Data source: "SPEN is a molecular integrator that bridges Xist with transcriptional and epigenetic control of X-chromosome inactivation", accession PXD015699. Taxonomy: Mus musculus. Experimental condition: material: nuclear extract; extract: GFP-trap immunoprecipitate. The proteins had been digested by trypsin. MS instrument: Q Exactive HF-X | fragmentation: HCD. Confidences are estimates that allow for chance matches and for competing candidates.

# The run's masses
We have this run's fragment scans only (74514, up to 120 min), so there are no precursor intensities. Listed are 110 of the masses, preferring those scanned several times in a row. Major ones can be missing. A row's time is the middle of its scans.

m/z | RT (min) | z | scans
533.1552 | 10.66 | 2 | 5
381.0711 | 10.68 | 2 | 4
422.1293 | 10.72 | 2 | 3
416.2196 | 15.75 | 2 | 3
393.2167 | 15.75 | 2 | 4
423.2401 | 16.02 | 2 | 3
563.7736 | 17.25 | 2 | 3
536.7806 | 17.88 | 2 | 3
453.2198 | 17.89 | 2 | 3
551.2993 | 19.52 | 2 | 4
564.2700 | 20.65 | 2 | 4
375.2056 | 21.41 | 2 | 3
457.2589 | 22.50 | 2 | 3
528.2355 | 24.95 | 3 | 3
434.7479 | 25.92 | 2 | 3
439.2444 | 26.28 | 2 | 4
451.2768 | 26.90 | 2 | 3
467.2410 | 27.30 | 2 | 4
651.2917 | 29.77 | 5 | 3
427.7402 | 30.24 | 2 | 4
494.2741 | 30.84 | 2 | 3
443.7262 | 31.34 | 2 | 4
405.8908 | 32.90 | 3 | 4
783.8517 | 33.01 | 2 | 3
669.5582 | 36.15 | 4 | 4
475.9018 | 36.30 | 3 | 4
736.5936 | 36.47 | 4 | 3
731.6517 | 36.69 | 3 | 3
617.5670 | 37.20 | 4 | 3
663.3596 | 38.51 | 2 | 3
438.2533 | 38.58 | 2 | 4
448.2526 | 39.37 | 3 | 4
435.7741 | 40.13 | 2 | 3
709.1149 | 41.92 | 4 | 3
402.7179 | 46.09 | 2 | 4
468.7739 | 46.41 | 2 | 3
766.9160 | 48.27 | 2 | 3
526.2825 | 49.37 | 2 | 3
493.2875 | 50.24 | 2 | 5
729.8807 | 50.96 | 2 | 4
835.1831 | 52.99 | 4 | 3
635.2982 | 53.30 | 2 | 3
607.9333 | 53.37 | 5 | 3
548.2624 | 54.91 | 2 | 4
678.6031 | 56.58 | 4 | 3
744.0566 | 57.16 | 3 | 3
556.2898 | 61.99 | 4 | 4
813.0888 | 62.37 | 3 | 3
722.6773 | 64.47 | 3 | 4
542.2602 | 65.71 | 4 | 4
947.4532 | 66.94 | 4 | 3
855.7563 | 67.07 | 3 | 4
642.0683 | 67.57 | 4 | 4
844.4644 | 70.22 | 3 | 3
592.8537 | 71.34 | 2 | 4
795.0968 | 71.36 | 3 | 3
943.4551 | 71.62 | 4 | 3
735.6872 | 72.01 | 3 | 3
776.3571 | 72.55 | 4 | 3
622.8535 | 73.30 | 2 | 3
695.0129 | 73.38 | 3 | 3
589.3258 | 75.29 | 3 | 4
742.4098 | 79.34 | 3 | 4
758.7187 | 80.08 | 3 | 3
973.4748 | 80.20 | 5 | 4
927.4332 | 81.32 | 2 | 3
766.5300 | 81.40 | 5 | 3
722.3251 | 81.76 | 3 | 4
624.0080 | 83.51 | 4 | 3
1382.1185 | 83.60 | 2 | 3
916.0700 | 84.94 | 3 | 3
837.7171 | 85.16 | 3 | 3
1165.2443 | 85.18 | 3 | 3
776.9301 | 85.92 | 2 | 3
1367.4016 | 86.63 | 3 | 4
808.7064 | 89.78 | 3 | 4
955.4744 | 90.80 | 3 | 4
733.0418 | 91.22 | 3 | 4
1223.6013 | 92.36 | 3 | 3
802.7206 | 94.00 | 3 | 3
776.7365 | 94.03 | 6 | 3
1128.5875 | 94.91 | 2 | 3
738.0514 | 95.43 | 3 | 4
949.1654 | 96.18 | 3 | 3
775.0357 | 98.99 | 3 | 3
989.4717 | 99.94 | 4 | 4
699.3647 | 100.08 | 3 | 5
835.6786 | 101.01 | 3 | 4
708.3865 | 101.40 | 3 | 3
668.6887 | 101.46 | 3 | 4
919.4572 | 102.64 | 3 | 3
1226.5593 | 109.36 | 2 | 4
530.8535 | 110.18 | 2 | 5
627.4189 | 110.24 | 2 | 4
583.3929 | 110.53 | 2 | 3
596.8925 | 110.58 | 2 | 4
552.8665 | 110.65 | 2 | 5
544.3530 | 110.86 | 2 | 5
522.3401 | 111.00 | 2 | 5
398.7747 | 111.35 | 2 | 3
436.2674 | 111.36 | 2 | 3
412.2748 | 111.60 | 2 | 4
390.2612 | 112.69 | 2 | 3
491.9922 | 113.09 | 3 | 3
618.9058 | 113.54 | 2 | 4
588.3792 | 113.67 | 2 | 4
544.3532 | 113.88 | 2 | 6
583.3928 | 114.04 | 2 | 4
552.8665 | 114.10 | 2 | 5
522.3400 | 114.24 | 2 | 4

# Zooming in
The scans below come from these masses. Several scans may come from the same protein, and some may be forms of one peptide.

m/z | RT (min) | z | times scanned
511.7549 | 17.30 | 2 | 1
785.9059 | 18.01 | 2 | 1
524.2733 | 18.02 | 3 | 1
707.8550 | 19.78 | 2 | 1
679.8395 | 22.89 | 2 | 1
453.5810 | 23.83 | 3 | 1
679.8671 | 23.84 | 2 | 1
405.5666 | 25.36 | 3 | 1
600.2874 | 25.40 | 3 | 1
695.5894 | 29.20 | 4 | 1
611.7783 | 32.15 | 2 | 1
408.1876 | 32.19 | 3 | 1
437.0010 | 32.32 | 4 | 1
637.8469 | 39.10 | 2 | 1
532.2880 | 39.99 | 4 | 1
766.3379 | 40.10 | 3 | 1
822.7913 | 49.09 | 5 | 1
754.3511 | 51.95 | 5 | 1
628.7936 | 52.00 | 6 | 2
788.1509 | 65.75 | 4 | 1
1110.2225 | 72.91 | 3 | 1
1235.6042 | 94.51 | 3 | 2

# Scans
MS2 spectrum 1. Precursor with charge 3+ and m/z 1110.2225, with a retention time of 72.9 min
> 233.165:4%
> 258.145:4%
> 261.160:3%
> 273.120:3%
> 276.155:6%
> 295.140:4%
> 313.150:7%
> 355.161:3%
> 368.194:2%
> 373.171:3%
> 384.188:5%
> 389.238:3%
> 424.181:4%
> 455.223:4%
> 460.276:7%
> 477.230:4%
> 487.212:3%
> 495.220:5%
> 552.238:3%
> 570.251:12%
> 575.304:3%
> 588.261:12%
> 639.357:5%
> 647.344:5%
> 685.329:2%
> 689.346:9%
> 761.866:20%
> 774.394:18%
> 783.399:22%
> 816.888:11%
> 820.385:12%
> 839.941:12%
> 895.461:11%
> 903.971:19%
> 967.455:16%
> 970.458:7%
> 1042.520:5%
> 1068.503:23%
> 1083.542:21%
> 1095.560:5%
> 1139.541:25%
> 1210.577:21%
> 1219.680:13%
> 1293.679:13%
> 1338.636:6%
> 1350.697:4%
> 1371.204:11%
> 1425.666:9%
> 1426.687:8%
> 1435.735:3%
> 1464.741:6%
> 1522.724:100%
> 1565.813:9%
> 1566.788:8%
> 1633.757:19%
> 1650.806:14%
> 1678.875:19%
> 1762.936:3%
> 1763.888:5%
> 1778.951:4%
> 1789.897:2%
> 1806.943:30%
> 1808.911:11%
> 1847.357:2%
Peak annotations: 258.145 = a3 | 273.120 = int GNT | 276.155 = y2 | 295.140 = int SQP-H2O | 313.150 = int SQP | 355.161 = b4-H2O | 373.171 = b4 | 384.188 = int PSQA | 389.238 = y3 | 455.223 = int PSQAA | 460.276 = y4 | 487.212 = int PSSSQ | 570.251 = b6-H2O | 575.304 = y5 | 588.261 = b6 | 647.344 = b12(2+) | 689.346 = y6 | 761.866 = y14(2+) | 774.394 = b15-H2O(2+) | 783.399 = b15(2+) | 816.888 = y15-H2O(2+) | 820.385 = y7 | 839.941 = b16(2+) | 895.461 = b17-NH3(2+) | 903.971 = b17(2+) | 967.455 = y8 | 970.458 = b9 | 1068.503 = y9 | 1083.542 = b10 | 1095.560 = b21(2+) | 1139.541 = y10 | 1210.577 = y11 | 1293.679 = b12 | 1338.636 = y12 | 1350.697 = b13 | 1371.204 = y25(2+) | 1425.666 = y13 | 1426.687 = b27-NH3(2+) | 1464.741 = b14 | 1522.724 = y14 | 1633.757 = y15-NH3 | 1678.875 = b16 | 1789.897 = b17-NH3 | 1806.943 = b17
Putative peptide: TPSSSQPERLPIGNTIQPSQAATFMNDAIEK (confidence 0.99)
Protein: U4/U6 small nuclear ribonucleoprotein Prp3 (Prpf3, Q922U1)

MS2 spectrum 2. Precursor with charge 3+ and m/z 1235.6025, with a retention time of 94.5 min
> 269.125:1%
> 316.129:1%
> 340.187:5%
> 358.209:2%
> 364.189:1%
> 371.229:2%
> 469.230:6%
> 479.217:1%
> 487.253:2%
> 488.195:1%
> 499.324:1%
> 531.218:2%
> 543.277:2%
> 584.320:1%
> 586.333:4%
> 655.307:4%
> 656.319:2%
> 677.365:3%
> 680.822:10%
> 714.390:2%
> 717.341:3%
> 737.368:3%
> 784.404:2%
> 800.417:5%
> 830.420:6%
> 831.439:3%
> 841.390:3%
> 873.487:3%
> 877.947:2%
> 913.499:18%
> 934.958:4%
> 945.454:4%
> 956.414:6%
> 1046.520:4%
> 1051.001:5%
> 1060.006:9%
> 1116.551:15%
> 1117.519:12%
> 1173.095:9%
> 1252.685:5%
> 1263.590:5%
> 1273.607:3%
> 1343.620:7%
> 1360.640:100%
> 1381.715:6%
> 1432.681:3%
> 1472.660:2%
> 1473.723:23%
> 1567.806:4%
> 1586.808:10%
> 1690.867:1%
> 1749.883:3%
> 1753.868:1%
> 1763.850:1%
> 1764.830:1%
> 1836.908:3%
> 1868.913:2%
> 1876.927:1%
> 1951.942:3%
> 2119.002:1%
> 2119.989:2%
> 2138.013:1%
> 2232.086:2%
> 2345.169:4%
Peak annotations: 269.125 = int PNG | 316.129 = int EW | 340.187 = int IPE | 358.209 = y3 | 364.189 = int SYI | 371.229 = b3 | 469.230 = int PEIE | 479.217 = int DSYI | 487.253 = y4 | 488.195 = int WWD | 499.324 = b4 | 531.218 = int PNGFD | 655.307 = int PEIEW | 680.822 = y12(2+) | 717.341 = y6 | 737.368 = y13(2+) | 784.404 = b13(2+) | 800.417 = b7 | 830.420 = y7 | 841.390 = int PEIEWW | 913.499 = b8 | 934.958 = b15(2+) | 945.454 = y8 | 1051.001 = b17-H2O(2+) | 1060.006 = b17(2+) | 1116.551 = b18(2+) | 1173.095 = b19(2+) | 1252.685 = b11 | 1263.590 = y11 | 1343.620 = y12-NH3 | 1360.640 = y12 | 1381.715 = b12 | 1473.723 = y13 | 1567.806 = b13 | 1586.808 = y14 | 1749.883 = y15 | 1753.868 = b14 | 1836.908 = y16 | 1868.913 = b15 | 1951.942 = y17 | 2119.002 = b17 | 2119.989 = y18-H2O | 2138.013 = y18 | 2232.086 = b18 | 2345.169 = b19
Putative peptide: KELKEGDIPEIEWWDSYIIPNGFDLTEENPK (confidence 0.99)
Protein: U4/U6 small nuclear ribonucleoprotein Prp3 (Prpf3, Q922U1)

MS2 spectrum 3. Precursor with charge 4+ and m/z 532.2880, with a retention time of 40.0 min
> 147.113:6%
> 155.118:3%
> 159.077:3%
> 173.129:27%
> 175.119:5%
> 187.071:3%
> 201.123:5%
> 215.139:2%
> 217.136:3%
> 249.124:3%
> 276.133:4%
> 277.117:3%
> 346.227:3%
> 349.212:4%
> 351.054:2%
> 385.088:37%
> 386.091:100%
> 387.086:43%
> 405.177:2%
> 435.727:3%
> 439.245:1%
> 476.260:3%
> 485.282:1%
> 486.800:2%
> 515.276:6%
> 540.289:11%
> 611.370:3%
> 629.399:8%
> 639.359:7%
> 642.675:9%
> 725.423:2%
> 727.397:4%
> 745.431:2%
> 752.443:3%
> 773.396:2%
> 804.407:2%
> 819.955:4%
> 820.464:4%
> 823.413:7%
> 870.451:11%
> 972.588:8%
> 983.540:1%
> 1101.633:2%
Peak annotations: 147.113 = y1 | 173.129 = a2 | 201.123 = b2 | 642.675 = y17(3+) | 727.397 = y12(2+) | 819.955 = y14(2+) | 983.540 = y8
Putative peptide: TVDATGKEVELTHRMPTLK (confidence 0.90)
Protein: U4/U6 small nuclear ribonucleoprotein Prp3 (Prpf3, Q922U1)

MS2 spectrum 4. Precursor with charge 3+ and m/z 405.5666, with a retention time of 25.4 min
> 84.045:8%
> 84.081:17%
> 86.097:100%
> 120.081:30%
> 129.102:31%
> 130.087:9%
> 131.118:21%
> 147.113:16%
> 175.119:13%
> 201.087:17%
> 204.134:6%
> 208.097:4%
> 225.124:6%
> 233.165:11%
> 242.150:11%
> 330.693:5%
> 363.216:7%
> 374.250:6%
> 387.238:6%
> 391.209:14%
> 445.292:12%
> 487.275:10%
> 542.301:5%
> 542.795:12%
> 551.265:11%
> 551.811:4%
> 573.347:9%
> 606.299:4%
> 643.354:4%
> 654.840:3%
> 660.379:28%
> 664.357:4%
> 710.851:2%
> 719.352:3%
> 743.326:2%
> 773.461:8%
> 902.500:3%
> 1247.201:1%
Peak annotations: 84.045 = immonium E-H2O | 84.081 = immonium K-NH3 | 86.097 = immonium L/I | 129.102 = y1-H2O | 130.087 = y1-NH3 | 147.113 = y1 | 201.087 = int AE | 225.124 = b2-NH3 | 242.150 = b2 | 330.693 = y6(2+) | 374.250 = y3 | 387.238 = y7(2+) | 445.292 = y4 | 487.275 = y9(2+) | 542.301 = y10-H2O(2+) | 542.795 = y10-NH3(2+) | 573.347 = y5 | 643.354 = y6-NH3 | 660.379 = y6 | 773.461 = y7 | 902.500 = y8
Putative peptide: LQAEISQAARK (confidence 0.99)
Protein: U4/U6 small nuclear ribonucleoprotein Prp3 (Prpf3, Q922U1)

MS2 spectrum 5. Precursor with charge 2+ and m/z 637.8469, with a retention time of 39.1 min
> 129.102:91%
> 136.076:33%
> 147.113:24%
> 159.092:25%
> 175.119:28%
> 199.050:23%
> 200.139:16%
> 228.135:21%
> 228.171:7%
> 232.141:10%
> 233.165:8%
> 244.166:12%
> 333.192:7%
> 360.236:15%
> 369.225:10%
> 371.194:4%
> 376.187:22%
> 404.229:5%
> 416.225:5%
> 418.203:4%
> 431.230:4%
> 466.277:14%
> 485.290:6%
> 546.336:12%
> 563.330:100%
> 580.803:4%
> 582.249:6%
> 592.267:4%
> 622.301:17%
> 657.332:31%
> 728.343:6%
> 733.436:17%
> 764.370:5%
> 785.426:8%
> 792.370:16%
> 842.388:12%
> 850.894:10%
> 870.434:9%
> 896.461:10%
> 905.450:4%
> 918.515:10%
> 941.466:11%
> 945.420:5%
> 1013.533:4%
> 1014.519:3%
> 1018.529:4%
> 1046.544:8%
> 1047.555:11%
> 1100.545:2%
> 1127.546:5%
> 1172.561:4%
Peak annotations: 175.119 = y1 | 200.139 = a2 | 228.135 = b2 | 369.225 = y3 | 466.277 = y4 | 563.330 = y5 | 582.249 = b6-NH3 | 733.436 = y7 | 918.515 = y9 | 1047.555 = y10
Putative peptide: LNEGQGLPPPPR (confidence 0.99)
Protein: Scaffold attachment factor B2 (Safb2, Q80YR5)

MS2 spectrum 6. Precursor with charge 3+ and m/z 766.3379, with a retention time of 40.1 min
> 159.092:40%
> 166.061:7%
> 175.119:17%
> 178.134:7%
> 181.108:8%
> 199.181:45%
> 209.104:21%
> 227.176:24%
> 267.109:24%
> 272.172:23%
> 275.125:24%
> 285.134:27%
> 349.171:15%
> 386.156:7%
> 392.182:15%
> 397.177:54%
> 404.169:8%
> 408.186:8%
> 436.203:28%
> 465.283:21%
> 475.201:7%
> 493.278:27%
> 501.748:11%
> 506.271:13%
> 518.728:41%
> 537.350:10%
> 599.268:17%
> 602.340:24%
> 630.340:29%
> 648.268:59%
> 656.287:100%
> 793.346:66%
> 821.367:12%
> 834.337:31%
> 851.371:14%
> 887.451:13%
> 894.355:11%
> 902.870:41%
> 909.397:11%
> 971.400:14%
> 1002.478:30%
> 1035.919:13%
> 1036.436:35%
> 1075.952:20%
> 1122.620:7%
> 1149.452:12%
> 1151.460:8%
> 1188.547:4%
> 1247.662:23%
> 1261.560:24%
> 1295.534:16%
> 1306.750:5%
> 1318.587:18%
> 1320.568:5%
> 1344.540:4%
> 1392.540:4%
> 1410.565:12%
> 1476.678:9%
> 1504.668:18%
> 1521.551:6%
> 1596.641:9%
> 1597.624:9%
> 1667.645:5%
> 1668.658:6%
Peak annotations: 159.092 = immonium W | 181.108 = int HA-CO | 199.181 = a2 | 209.104 = int HA | 227.176 = b2 | 267.109 = int EH | 275.125 = int HH | 349.171 = y3 | 386.156 = int EHH-H2O | 397.177 = y7(2+) | 404.169 = int EHH | 436.203 = y4 | 465.283 = a4 | 493.278 = b4 | 501.748 = b8(2+) | 518.728 = y9(2+) | 599.268 = y5 | 602.340 = a5 | 630.340 = b5 | 648.268 = y12(2+) | 656.287 = y6 | 793.346 = y7 | 821.367 = b14(2+) | 834.337 = y15(2+) | 887.451 = b7 | 894.355 = y16-NH3(2+) | 902.870 = y16(2+) | 971.400 = y17(2+) | 1002.478 = b8 | 1035.919 = y18(2+) | 1036.436 = y9 | 1075.952 = b19(2+) | 1151.460 = y10 | 1261.560 = b11 | 1295.534 = y12 | 1318.587 = b12 | 1392.540 = y13-H2O | 1410.565 = y13 | 1504.668 = b13 | 1596.641 = y14
Putative peptide: LLEHHAWDSGDGWHGYSSDK (confidence 0.99)
Protein: Scaffold attachment factor B2 (Safb2, Q80YR5)

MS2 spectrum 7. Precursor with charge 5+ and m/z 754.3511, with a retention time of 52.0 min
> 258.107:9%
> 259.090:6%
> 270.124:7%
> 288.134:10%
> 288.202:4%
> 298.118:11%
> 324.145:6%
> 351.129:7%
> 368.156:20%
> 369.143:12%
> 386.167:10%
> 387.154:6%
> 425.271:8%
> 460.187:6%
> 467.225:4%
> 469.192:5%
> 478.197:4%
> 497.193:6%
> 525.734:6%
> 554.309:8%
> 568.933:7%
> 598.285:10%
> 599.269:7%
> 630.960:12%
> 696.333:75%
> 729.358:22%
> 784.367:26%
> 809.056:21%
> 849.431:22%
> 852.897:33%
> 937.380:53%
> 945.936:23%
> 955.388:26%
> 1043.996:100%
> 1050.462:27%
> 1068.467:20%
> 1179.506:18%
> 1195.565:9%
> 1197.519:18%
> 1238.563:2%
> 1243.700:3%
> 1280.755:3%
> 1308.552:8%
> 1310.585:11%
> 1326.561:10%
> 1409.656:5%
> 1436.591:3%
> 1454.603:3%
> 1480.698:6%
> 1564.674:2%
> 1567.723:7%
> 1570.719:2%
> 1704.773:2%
Peak annotations: 258.107 = int EQ | 259.090 = int EE | 288.134 = a2 | 288.202 = y2 | 298.118 = b2-H2O | 324.145 = int WH | 368.156 = int EQQ-H2O | 386.167 = int EQQ | 469.192 = b8-H2O(2+) | 478.197 = b8(2+) | 525.734 = b9-H2O(2+) | 554.309 = y4 | 568.933 = y15(3+) | 598.285 = y10(2+) | 599.269 = b10(2+) | 630.960 = y16(3+) | 696.333 = y18(3+) | 729.358 = y19(3+) | 784.367 = y14(2+) | 849.431 = y7 | 852.897 = y15(2+) | 937.380 = b8-H2O | 945.936 = y16(2+) | 955.388 = b8 | 1043.996 = y18(2+) | 1050.462 = b9-H2O | 1068.467 = b9 | 1179.506 = b10-H2O | 1195.565 = y10 | 1197.519 = b10 | 1308.552 = b11-H2O | 1310.585 = y11 | 1326.561 = b11 | 1409.656 = y12 | 1436.591 = b12-H2O | 1454.603 = b12 | 1480.698 = y13 | 1564.674 = b13-H2O | 1567.723 = y14 | 1704.773 = y15
Putative peptide: EWAEHSSQLEEQQVPVWHSAVDTNMTGHEHIR (confidence 0.99)
Protein: Scaffold attachment factor B2 (Safb2, Q80YR5)

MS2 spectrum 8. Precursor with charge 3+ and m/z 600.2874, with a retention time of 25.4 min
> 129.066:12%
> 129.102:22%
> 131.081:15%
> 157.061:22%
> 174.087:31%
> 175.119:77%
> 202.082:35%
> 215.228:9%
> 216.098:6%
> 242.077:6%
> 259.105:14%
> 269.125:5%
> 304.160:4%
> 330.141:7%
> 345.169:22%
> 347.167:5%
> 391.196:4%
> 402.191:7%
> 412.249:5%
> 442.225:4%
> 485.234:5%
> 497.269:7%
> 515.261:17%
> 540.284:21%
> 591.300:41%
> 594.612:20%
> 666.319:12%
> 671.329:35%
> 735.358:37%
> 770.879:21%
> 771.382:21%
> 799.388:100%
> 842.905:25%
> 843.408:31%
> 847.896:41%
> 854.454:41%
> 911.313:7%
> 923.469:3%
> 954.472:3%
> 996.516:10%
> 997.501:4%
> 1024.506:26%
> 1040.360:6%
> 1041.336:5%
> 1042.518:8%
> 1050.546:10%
Peak annotations: 129.066 = int GA | 174.087 = a2 | 175.119 = y1 | 202.082 = b2 | 216.098 = int SGA | 242.077 = b3-NH3 | 259.105 = b3 | 304.160 = y2 | 330.141 = b4 | 391.196 = y3 | 540.284 = y8(2+) | 594.612 = p-NH3(3+) | 666.319 = y5 | 671.329 = y10(2+) | 735.358 = y11(2+) | 770.879 = y12(2+) | 771.382 = y12(2+) isotope | 799.388 = y13(2+) | 842.905 = y14(2+) | 843.408 = y14(2+) isotope | 923.469 = y7
Putative peptide: NSGAQFDRKEQFSER (confidence 0.99)
Protein: PCF11 cleavage and polyadenylation factor subunit (Pcf11, A0A9S4HM55)

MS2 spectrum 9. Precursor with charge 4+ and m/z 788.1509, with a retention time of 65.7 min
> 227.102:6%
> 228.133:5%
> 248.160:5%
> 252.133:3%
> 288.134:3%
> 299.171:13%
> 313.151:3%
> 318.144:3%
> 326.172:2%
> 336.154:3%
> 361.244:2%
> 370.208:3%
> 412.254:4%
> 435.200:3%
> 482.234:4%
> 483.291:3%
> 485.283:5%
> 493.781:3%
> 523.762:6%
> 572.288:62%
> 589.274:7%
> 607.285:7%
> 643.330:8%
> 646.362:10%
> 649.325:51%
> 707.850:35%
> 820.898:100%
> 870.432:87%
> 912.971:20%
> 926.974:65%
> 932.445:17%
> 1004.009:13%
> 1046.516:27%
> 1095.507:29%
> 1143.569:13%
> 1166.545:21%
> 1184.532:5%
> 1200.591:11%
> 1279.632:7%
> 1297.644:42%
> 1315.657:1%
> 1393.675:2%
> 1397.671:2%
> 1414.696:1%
Peak annotations: 227.102 = int EP | 248.160 = y2 | 252.133 = int PGP | 326.172 = int PEV | 361.244 = y3 | 523.762 = y10(2+) | 572.288 = y11(2+) | 643.330 = b10(2+) | 646.362 = y6 | 649.325 = y13(2+) | 707.850 = b11(2+) | 820.898 = b13(2+) | 870.432 = b14(2+) | 926.974 = b15(2+) | 932.445 = y9-NH3 | 1004.009 = b17(2+) | 1046.516 = y10 | 1143.569 = y11 | 1200.591 = y12 | 1279.632 = y13-H2O | 1297.644 = y13 | 1397.671 = b11-NH3 | 1414.696 = b11
Putative peptide: RIPRFEEVEEEPEVIPGPPSESPGMLTK (confidence 0.90)
Protein: U4/U6 small nuclear ribonucleoprotein Prp3 (Prpf3, Q922U1)

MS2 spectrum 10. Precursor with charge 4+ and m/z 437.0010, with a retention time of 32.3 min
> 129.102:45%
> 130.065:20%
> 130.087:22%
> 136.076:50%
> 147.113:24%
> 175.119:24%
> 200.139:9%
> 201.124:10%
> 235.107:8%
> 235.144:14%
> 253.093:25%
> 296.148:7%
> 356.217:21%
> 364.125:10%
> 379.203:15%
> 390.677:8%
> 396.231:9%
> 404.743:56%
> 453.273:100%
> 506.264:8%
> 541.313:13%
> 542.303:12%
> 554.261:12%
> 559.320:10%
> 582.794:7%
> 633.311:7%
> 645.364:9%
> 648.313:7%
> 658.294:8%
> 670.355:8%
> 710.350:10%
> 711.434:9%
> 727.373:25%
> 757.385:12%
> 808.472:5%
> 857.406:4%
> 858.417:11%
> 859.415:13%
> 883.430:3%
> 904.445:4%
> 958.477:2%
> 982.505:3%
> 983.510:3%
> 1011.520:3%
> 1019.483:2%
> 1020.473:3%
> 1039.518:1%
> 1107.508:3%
Peak annotations: 175.119 = y1 | 356.217 = y6(2+) | 396.231 = y7-NH3(2+) | 404.743 = y7(2+) | 453.273 = y8(2+) | 542.303 = b5 | 670.355 = b6 | 710.350 = b7-NH3 | 711.434 = y6 | 727.373 = b7 | 808.472 = y7
Putative peptide: KLNEGQGLPPPPRVSR (confidence 0.90)
Protein: Scaffold attachment factor B2 (Safb2, Q80YR5)

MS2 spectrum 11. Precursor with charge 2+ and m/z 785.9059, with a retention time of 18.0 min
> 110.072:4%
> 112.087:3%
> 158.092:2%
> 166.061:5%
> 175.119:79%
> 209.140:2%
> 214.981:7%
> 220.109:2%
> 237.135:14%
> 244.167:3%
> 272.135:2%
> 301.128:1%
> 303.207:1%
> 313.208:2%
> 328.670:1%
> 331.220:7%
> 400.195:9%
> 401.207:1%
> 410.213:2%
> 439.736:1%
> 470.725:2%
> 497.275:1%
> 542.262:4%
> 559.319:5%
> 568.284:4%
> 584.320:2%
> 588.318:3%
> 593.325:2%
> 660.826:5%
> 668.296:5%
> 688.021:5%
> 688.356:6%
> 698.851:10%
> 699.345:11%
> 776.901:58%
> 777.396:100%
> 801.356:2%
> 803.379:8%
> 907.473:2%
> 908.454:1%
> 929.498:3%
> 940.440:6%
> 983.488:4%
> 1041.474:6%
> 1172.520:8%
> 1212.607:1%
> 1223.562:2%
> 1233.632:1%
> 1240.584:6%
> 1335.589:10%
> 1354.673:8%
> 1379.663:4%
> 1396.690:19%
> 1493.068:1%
Peak annotations: 112.087 = immonium R-NH3 | 158.092 = y1-NH3 | 175.119 = y1 | 313.208 = y2-H2O | 331.220 = y2 | 584.320 = y9-H2O(2+) | 588.318 = y4 | 593.325 = y9(2+) | 698.851 = b11(2+) | 699.345 = y5-H2O | 776.901 = p-H2O(2+) | 777.396 = p-NH3(2+) | 983.488 = b8 | 1223.562 = b10-NH3 | 1240.584 = b10 | 1379.663 = b11-NH3 | 1396.690 = b11
Putative peptide: QQEQLRAEQERR (confidence 0.90)
Protein: Scaffold attachment factor B2 (Safb2, Q80YR5)
Looks chimeric with: VHYMTHGANNNSAR (2+), giving 237.135 = b2 | 400.195 = b3 | 803.379 = y8 | 1041.474 = y10 | 1172.520 = y11 | 1335.589 = y12

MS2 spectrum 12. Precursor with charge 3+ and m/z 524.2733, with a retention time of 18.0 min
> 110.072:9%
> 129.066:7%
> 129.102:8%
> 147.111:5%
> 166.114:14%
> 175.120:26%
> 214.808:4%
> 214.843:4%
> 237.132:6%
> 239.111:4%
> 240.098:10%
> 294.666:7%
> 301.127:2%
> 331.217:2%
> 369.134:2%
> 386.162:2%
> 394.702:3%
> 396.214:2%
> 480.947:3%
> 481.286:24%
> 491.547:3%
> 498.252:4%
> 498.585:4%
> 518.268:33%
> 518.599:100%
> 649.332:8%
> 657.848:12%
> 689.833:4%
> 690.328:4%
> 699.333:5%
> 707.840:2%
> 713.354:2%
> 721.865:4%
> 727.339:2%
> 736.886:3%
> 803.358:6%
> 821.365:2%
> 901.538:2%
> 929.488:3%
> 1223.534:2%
Peak annotations: 166.114 = y2(2+) | 175.120 = y1 | 239.111 = b2-H2O | 240.098 = b2-NH3 | 294.666 = y4(2+) | 331.217 = y2 | 369.134 = b3-NH3 | 386.162 = b3 | 394.702 = y6(2+) | 518.268 = p-H2O(3+) | 518.599 = p-NH3(3+) | 649.332 = y10-NH3(2+) | 657.848 = y10(2+) | 689.833 = b11-H2O(2+) | 690.328 = b11-NH3(2+) | 713.354 = y11-NH3(2+) | 721.865 = y11(2+)
Putative peptide: QQEQLRAEQERR (confidence 0.99)
Protein: Scaffold attachment factor B2 (Safb2, Q80YR5)

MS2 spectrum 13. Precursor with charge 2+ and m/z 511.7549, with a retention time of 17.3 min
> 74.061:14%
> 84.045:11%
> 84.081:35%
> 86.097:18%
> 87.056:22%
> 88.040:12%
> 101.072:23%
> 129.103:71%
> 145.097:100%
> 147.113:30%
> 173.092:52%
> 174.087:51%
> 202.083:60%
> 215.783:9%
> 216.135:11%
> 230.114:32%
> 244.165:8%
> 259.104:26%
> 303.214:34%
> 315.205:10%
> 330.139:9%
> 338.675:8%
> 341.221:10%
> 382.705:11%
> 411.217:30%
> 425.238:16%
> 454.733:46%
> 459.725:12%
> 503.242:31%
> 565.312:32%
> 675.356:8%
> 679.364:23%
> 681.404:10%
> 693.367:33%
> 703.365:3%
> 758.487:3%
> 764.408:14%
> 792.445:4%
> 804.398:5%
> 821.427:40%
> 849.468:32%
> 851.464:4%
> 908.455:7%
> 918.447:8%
Compared with scan 8, this peptide measures about 776.35 Da lighter. Recurring here: scan 8's b2, b3 and b4. Moved by the same mass, divided by the ion's charge: scan 8's y12(2+) to 382.705 (y6(2+) here), y13(2+) to 411.217 (y7(2+) here), y14(2+) to 454.733 (y8(2+) here).
Peak annotations: 84.045 = immonium Q-NH3 | 84.081 = immonium K-NH3 | 87.056 = a1 | 88.040 = immonium D | 101.072 = immonium Q | 129.103 = y1-H2O | 147.113 = y1 | 174.087 = a2 | 202.083 = b2 | 259.104 = b3 | 303.214 = y2 | 330.139 = b4 | 338.675 = y5-NH3(2+) | 382.705 = y6(2+) | 411.217 = y7(2+) | 454.733 = y8(2+) | 503.242 = p-NH3(2+) | 565.312 = y4 | 675.356 = y5-H2O | 693.367 = y5 | 764.408 = y6 | 804.398 = y7-NH3 | 821.427 = y7 | 908.455 = y8
Putative peptide: NSGAQFDRK (confidence 0.99)
Protein: PCF11 cleavage and polyadenylation factor subunit (Pcf11, A0A9S4HM55)
Looks chimeric with: TAGLTDKTSK (2+), giving 173.092 = b2 | 230.114 = b3 | 679.364 = y6 | 792.445 = y7 | 849.468 = y8

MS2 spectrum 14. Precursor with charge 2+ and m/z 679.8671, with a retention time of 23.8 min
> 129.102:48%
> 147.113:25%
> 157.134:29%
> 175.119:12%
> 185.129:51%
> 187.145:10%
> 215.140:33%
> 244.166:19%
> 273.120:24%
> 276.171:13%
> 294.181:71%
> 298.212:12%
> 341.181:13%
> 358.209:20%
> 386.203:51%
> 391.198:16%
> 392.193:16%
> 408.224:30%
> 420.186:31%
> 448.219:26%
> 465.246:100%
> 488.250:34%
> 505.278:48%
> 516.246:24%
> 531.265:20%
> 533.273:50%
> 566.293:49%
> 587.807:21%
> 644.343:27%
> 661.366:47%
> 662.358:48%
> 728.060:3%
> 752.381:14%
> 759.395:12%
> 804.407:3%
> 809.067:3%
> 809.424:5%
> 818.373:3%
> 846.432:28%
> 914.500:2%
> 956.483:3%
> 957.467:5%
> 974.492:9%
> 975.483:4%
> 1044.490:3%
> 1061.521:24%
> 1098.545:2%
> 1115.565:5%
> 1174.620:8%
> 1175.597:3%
Peak annotations: 129.102 = y1-H2O | 147.113 = y1 | 157.134 = a2 | 185.129 = b2 | 244.166 = y2 | 298.212 = b3 | 341.181 = y3-NH3 | 358.209 = y3 | 531.265 = y10(2+) | 587.807 = y11(2+) | 644.343 = y12(2+) | 759.395 = y7 | 846.432 = y8 | 956.483 = y9-H2O | 957.467 = y9-NH3 | 974.492 = y9 | 1044.490 = y10-NH3 | 1061.521 = y10 | 1098.545 = b11-NH3 | 1115.565 = b11 | 1174.620 = y11
Putative peptide: ALLSQSASDKNPK (confidence 0.99)
Protein: UPF0711 protein C18orf21 homolog (Q5XFZ0)

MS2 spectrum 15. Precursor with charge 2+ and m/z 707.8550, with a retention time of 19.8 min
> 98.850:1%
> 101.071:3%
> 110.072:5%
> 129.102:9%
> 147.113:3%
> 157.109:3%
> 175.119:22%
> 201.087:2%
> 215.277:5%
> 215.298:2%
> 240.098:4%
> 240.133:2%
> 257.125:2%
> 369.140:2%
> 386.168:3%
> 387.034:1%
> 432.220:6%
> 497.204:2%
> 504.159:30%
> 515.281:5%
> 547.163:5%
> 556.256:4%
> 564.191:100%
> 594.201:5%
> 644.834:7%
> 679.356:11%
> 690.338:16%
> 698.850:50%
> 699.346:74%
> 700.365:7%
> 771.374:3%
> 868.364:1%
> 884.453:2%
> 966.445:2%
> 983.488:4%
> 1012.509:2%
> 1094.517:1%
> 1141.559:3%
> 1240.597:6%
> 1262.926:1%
Relative to scan 11, the neutral mass is about 156.10 Da lighter. The peaks in common include that scan's b8, b10 and y1. Shifted by that mass, divided by the ion's charge: scan 11's y4 to 432.220 (y3 here), y9(2+) to 515.281 (y8(2+) here).
Peak annotations: 101.071 = a1 | 157.109 = y1-H2O | 175.119 = y1 | 201.087 = int AE | 240.098 = b2-NH3 | 257.125 = b2 | 369.140 = b3-NH3 | 386.168 = b3 | 432.220 = y3 | 497.204 = b4-NH3 | 515.281 = y8(2+) | 698.850 = p-H2O(2+) | 699.346 = p-NH3(2+) | 771.374 = y6-NH3 | 884.453 = y7-NH3 | 983.488 = b8 | 1012.509 = y8-NH3 | 1094.517 = b9-NH3 | 1141.559 = y9-NH3 | 1240.597 = b10
Putative peptide: QQEQLRAEQER (confidence 0.90)
Protein: Scaffold attachment factor B2 (Safb2, Q80YR5)

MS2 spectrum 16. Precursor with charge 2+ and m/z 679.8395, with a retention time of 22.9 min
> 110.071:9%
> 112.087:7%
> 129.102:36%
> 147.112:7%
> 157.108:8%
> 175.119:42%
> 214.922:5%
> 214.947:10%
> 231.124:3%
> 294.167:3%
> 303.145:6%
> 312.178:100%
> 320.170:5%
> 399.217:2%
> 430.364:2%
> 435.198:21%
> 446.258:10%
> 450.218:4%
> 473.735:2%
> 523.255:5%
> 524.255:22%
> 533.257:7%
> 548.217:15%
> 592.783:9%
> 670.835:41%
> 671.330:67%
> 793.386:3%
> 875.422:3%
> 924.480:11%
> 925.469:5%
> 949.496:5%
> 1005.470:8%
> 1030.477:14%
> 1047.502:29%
Peak annotations: 110.071 = immonium H | 112.087 = immonium R-NH3 | 157.108 = y1-H2O | 175.119 = y1 | 294.167 = y2-H2O | 303.145 = b2-NH3 | 312.178 = y2 | 320.170 = b2 | 435.198 = b3 | 524.255 = y4 | 592.783 = b9(2+) | 670.835 = p-H2O(2+) | 671.330 = p-NH3(2+) | 924.480 = y7 | 1030.477 = b8-NH3 | 1047.502 = b8
Putative peptide: YRDFPRPDHR (confidence 0.99)
Protein: Scaffold attachment factor B2 (Safb2, Q80YR5)

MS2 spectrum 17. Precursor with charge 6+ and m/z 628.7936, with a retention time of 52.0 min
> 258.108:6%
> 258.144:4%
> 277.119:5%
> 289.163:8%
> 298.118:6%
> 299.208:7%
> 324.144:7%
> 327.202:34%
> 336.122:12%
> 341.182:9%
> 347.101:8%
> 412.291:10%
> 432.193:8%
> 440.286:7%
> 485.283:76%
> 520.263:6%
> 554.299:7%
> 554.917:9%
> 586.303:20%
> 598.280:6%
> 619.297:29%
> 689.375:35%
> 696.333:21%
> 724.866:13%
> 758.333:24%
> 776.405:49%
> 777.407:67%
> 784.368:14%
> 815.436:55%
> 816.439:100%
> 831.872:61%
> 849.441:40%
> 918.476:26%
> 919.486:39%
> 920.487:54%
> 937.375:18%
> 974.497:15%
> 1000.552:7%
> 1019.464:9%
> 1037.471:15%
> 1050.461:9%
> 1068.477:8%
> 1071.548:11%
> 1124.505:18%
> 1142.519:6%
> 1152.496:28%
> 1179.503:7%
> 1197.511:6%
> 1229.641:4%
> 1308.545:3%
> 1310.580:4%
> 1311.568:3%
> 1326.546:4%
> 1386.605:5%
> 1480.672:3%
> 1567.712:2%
Same neutral mass as scan 7, at another charge and at about the same time. Recurring here: that scan's b11, y4, y10(2+), y11, y13, y14, y14(2+) and y18(3+).
Peak annotations: 298.118 = b2-H2O | 554.299 = y4 | 598.280 = y10(2+) | 696.333 = y18(3+) | 784.368 = y14(2+) | 937.375 = b8-H2O | 1050.461 = b9-H2O | 1068.477 = b9 | 1179.503 = b10-H2O | 1197.511 = b10 | 1308.545 = b11-H2O | 1310.580 = y11 | 1326.546 = b11 | 1480.672 = y13 | 1567.712 = y14
Putative peptide: EWAEHSSQLEEQQVPVWHSAVDTNMTGHEHIR (confidence 0.90)
Protein: Scaffold attachment factor B2 (Safb2, Q80YR5)

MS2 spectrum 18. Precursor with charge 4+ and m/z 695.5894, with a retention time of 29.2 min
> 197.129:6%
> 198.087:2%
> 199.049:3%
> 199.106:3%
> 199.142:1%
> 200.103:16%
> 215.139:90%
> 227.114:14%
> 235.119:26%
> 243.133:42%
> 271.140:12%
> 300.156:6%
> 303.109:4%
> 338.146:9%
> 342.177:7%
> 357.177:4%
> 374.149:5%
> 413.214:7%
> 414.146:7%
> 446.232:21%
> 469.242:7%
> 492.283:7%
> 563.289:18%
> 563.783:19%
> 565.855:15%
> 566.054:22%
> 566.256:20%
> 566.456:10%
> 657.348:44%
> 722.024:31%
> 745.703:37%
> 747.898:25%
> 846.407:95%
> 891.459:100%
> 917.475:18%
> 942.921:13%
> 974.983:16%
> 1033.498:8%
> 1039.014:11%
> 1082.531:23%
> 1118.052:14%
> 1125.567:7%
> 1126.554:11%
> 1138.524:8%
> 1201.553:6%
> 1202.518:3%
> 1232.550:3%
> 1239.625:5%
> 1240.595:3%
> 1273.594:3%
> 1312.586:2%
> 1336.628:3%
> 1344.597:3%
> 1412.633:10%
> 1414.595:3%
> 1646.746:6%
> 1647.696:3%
Peak annotations: 197.129 = int VP | 215.139 = a2 | 235.119 = int PH | 243.133 = b2 | 300.156 = b3 | 357.177 = b4 | 446.232 = y7(2+) | 563.289 = y9(2+) | 657.348 = y5 | 722.024 = y19(3+) | 745.703 = y20(3+) | 846.407 = y24(3+) | 891.459 = y7 | 917.475 = y16(2+) | 974.983 = y17(2+) | 1039.014 = y18(2+) | 1082.531 = y19(2+) | 1118.052 = y20(2+) | 1125.567 = y9 | 1239.625 = y10 | 1240.595 = y23(2+) | 1344.597 = b14
Putative peptide: LEGGGMASQDQGGRVPNPHPHPHFTR (confidence 0.99)
Protein: Scaffold attachment factor B2 (Safb2, Q80YR5)

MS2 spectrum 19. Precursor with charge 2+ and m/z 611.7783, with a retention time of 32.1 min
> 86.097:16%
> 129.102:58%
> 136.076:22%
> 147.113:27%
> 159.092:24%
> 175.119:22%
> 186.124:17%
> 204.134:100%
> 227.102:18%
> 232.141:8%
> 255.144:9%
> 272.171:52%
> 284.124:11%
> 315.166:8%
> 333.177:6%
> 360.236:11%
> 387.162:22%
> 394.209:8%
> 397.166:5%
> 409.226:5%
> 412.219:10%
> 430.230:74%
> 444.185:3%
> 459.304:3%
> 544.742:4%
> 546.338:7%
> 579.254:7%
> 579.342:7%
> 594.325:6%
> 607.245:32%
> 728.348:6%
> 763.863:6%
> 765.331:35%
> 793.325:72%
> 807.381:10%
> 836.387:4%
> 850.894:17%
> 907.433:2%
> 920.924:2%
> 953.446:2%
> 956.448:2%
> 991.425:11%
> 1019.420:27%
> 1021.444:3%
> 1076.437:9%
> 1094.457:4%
Peak annotations: 129.102 = y1-H2O | 136.076 = immonium Y | 147.113 = y1 | 159.092 = immonium W | 186.124 = y2-H2O | 204.134 = y2 | 227.102 = int PE | 284.124 = int PEG | 315.166 = y3-H2O | 333.177 = y3 | 387.162 = b3 | 397.166 = b6(2+) | 412.219 = y4-H2O | 430.230 = y4 | 444.185 = b4 | 579.254 = a5 | 607.245 = b5 | 765.331 = a6 | 793.325 = b6 | 836.387 = y7 | 991.425 = a8 | 1019.420 = b8 | 1076.437 = b9
Putative peptide: RDDGYWPEGK (confidence 0.99)
Protein: Scaffold attachment factor B2 (Safb2, Q80YR5)

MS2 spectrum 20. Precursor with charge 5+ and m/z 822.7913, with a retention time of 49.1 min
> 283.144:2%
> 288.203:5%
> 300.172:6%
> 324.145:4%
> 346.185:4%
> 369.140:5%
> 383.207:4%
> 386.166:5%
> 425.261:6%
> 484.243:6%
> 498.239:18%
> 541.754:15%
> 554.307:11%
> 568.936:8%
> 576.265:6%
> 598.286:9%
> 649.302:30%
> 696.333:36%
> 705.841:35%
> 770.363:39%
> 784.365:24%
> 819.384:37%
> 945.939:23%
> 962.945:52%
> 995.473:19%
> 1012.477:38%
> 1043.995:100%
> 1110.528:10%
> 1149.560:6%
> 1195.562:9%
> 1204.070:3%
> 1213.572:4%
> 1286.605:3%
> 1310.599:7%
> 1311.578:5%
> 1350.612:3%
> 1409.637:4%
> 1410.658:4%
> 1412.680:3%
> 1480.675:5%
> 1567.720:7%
Relative to scan 7, this peptide measures about 342.20 Da heavier. The peaks in common include scan 7's y12, y13, y14, y14(2+), y15(3+), y16(2+), y18(2+) and y18(3+). Shifted by that mass, divided by the ion's charge: scan 7's b8(2+) to 649.302 (b11(2+) here), b9 to 1410.658 (b12 here), b10(2+) to 770.363 (b13(2+) here).
Peak annotations: 288.203 = y2 | 324.145 = int WH | 346.185 = y5(2+) | 383.207 = int PVW | 386.166 = int EQQ | 425.261 = y3 | 498.239 = b8(2+) | 541.754 = b9(2+) | 554.307 = y4 | 568.936 = y15(3+) | 576.265 = b10-H2O(2+) | 598.286 = y10(2+) | 649.302 = b11(2+) | 696.333 = y18(3+) | 705.841 = b12(2+) | 770.363 = b13(2+) | 784.365 = y14(2+) | 819.384 = p-NH3(5+) | 945.939 = y16(2+) | 962.945 = b16(2+) | 995.473 = b8 | 1012.477 = b17(2+) | 1043.995 = y18(2+) | 1110.528 = b19(2+) | 1195.562 = y10 | 1213.572 = y31(3+) | 1310.599 = y11 | 1350.612 = y23(2+) | 1409.637 = y12 | 1410.658 = b12 | 1480.675 = y13 | 1567.720 = y14
Putative peptide: VSREWAEHSSQLEEQQVPVWHSAVDTNMTGHEHIR (confidence 0.99)
Protein: Scaffold attachment factor B2 (Safb2, Q80YR5)

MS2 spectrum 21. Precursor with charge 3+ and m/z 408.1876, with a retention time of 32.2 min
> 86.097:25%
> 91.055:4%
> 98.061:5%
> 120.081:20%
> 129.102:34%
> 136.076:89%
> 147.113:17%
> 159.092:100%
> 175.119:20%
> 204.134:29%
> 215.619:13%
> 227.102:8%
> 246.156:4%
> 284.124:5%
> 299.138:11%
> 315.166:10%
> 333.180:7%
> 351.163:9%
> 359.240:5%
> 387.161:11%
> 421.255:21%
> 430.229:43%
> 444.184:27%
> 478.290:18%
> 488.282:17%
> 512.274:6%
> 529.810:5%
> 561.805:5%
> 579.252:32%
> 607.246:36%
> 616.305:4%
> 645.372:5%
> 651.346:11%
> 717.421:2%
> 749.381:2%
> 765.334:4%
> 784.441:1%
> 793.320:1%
Same neutral mass as scan 19, in a different charge state and at about the same time. The peaks in common include scan 19's b3, b4, b5, b6, y1, y2, y3 and y4.
Peak annotations: 129.102 = y1-H2O | 136.076 = immonium Y | 147.113 = y1 | 159.092 = immonium W | 204.134 = y2 | 215.619 = y4(2+) | 227.102 = int PE | 284.124 = int PEG | 315.166 = y3-H2O | 333.180 = y3 | 387.161 = b3 | 430.229 = y4 | 444.184 = b4 | 579.252 = a5 | 607.246 = b5 | 616.305 = y5 | 765.334 = a6 | 793.320 = b6
Putative peptide: RDDGYWPEGK (confidence 0.99)
Protein: Scaffold attachment factor B2 (Safb2, Q80YR5)

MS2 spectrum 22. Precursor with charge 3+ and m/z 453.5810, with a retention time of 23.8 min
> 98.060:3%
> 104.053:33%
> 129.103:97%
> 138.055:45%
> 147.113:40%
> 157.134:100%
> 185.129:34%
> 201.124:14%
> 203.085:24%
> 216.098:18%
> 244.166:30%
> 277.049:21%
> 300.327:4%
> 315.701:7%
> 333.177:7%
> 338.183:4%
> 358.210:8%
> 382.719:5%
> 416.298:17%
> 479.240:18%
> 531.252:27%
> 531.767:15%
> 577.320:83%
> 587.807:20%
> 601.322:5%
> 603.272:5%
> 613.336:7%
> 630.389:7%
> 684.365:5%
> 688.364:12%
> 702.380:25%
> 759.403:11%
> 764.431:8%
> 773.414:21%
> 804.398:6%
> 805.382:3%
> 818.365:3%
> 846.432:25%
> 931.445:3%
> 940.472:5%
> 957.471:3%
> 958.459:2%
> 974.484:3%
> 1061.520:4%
The same neutral mass as scan 14, in a different charge state and at about the same time. The peaks in common include scan 14's y1, y2, y3, y7, y8, y9, y10 and y11(2+).
Peak annotations: 129.103 = y1-H2O | 147.113 = y1 | 157.134 = a2 | 185.129 = b2 | 244.166 = y2 | 358.210 = y3 | 479.240 = y9-NH3(2+) | 587.807 = y11(2+) | 688.364 = y6 | 759.403 = y7 | 846.432 = y8 | 957.471 = y9-NH3 | 974.484 = y9 | 1061.520 = y10
Putative peptide: ALLSQSASDKNPK (confidence 0.99)
Protein: UPF0711 protein C18orf21 homolog (Q5XFZ0)

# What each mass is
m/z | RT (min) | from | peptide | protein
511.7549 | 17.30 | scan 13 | NSGAQFDRK | Pcf11
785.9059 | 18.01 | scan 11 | QQEQLRAEQERR | Safb2
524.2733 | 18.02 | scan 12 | QQEQLRAEQERR | Safb2
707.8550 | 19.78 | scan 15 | QQEQLRAEQER | Safb2
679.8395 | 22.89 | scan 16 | YRDFPRPDHR | Safb2
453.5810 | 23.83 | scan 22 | ALLSQSASDKNPK | UPF0711 protein C18orf21 homolog (Q5XFZ0)
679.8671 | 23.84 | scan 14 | ALLSQSASDKNPK | UPF0711 protein C18orf21 homolog (Q5XFZ0)
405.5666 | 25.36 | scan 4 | LQAEISQAARK | Prpf3
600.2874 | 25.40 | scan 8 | NSGAQFDRKEQFSER | Pcf11
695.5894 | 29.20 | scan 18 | LEGGGMASQDQGGRVPNPHPHPHFTR | Safb2
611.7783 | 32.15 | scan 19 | RDDGYWPEGK | Safb2
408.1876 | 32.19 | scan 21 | RDDGYWPEGK | Safb2
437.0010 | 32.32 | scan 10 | KLNEGQGLPPPPRVSR | Safb2
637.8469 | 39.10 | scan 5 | LNEGQGLPPPPR | Safb2
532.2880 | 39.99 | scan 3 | TVDATGKEVELTHRMPTLK | Prpf3
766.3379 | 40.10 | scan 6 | LLEHHAWDSGDGWHGYSSDK | Safb2
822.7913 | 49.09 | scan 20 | VSREWAEHSSQLEEQQVPVWHSAVDTNMTGHEHIR | Safb2
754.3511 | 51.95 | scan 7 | EWAEHSSQLEEQQVPVWHSAVDTNMTGHEHIR | Safb2
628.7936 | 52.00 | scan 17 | EWAEHSSQLEEQQVPVWHSAVDTNMTGHEHIR | Safb2
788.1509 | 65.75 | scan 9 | RIPRFEEVEEEPEVIPGPPSESPGMLTK | Prpf3
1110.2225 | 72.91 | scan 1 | TPSSSQPERLPIGNTIQPSQAATFMNDAIEK | Prpf3
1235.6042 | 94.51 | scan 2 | KELKEGDIPEIEWWDSYIIPNGFDLTEENPK | Prpf3

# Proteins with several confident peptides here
- Scans 1, 2, 3, 4 and 9: 5 peptides of U4/U6 small nuclear ribonucleoprotein Prp3 (Prpf3, Q922U1). These scans cover residues 112-139, 172-202, 264-282, 351-361 and 377-407 of its 683 residues.
- Scans 5, 6, 7, 10, 11, 12, 15, 16, 17, 18, 19, 20 and 21: 10 peptides of Scaffold attachment factor B2 (Safb2, Q80YR5). These scans cover residues 757-768, 780-789, 797-806, 851-918 and 964-989 of its 991 residues.
- Scans 8 and 13: 2 peptides of PCF11 cleavage and polyadenylation factor subunit (Pcf11, A0A9S4HM55). These scans cover residues 573-587 of its 1476 residues.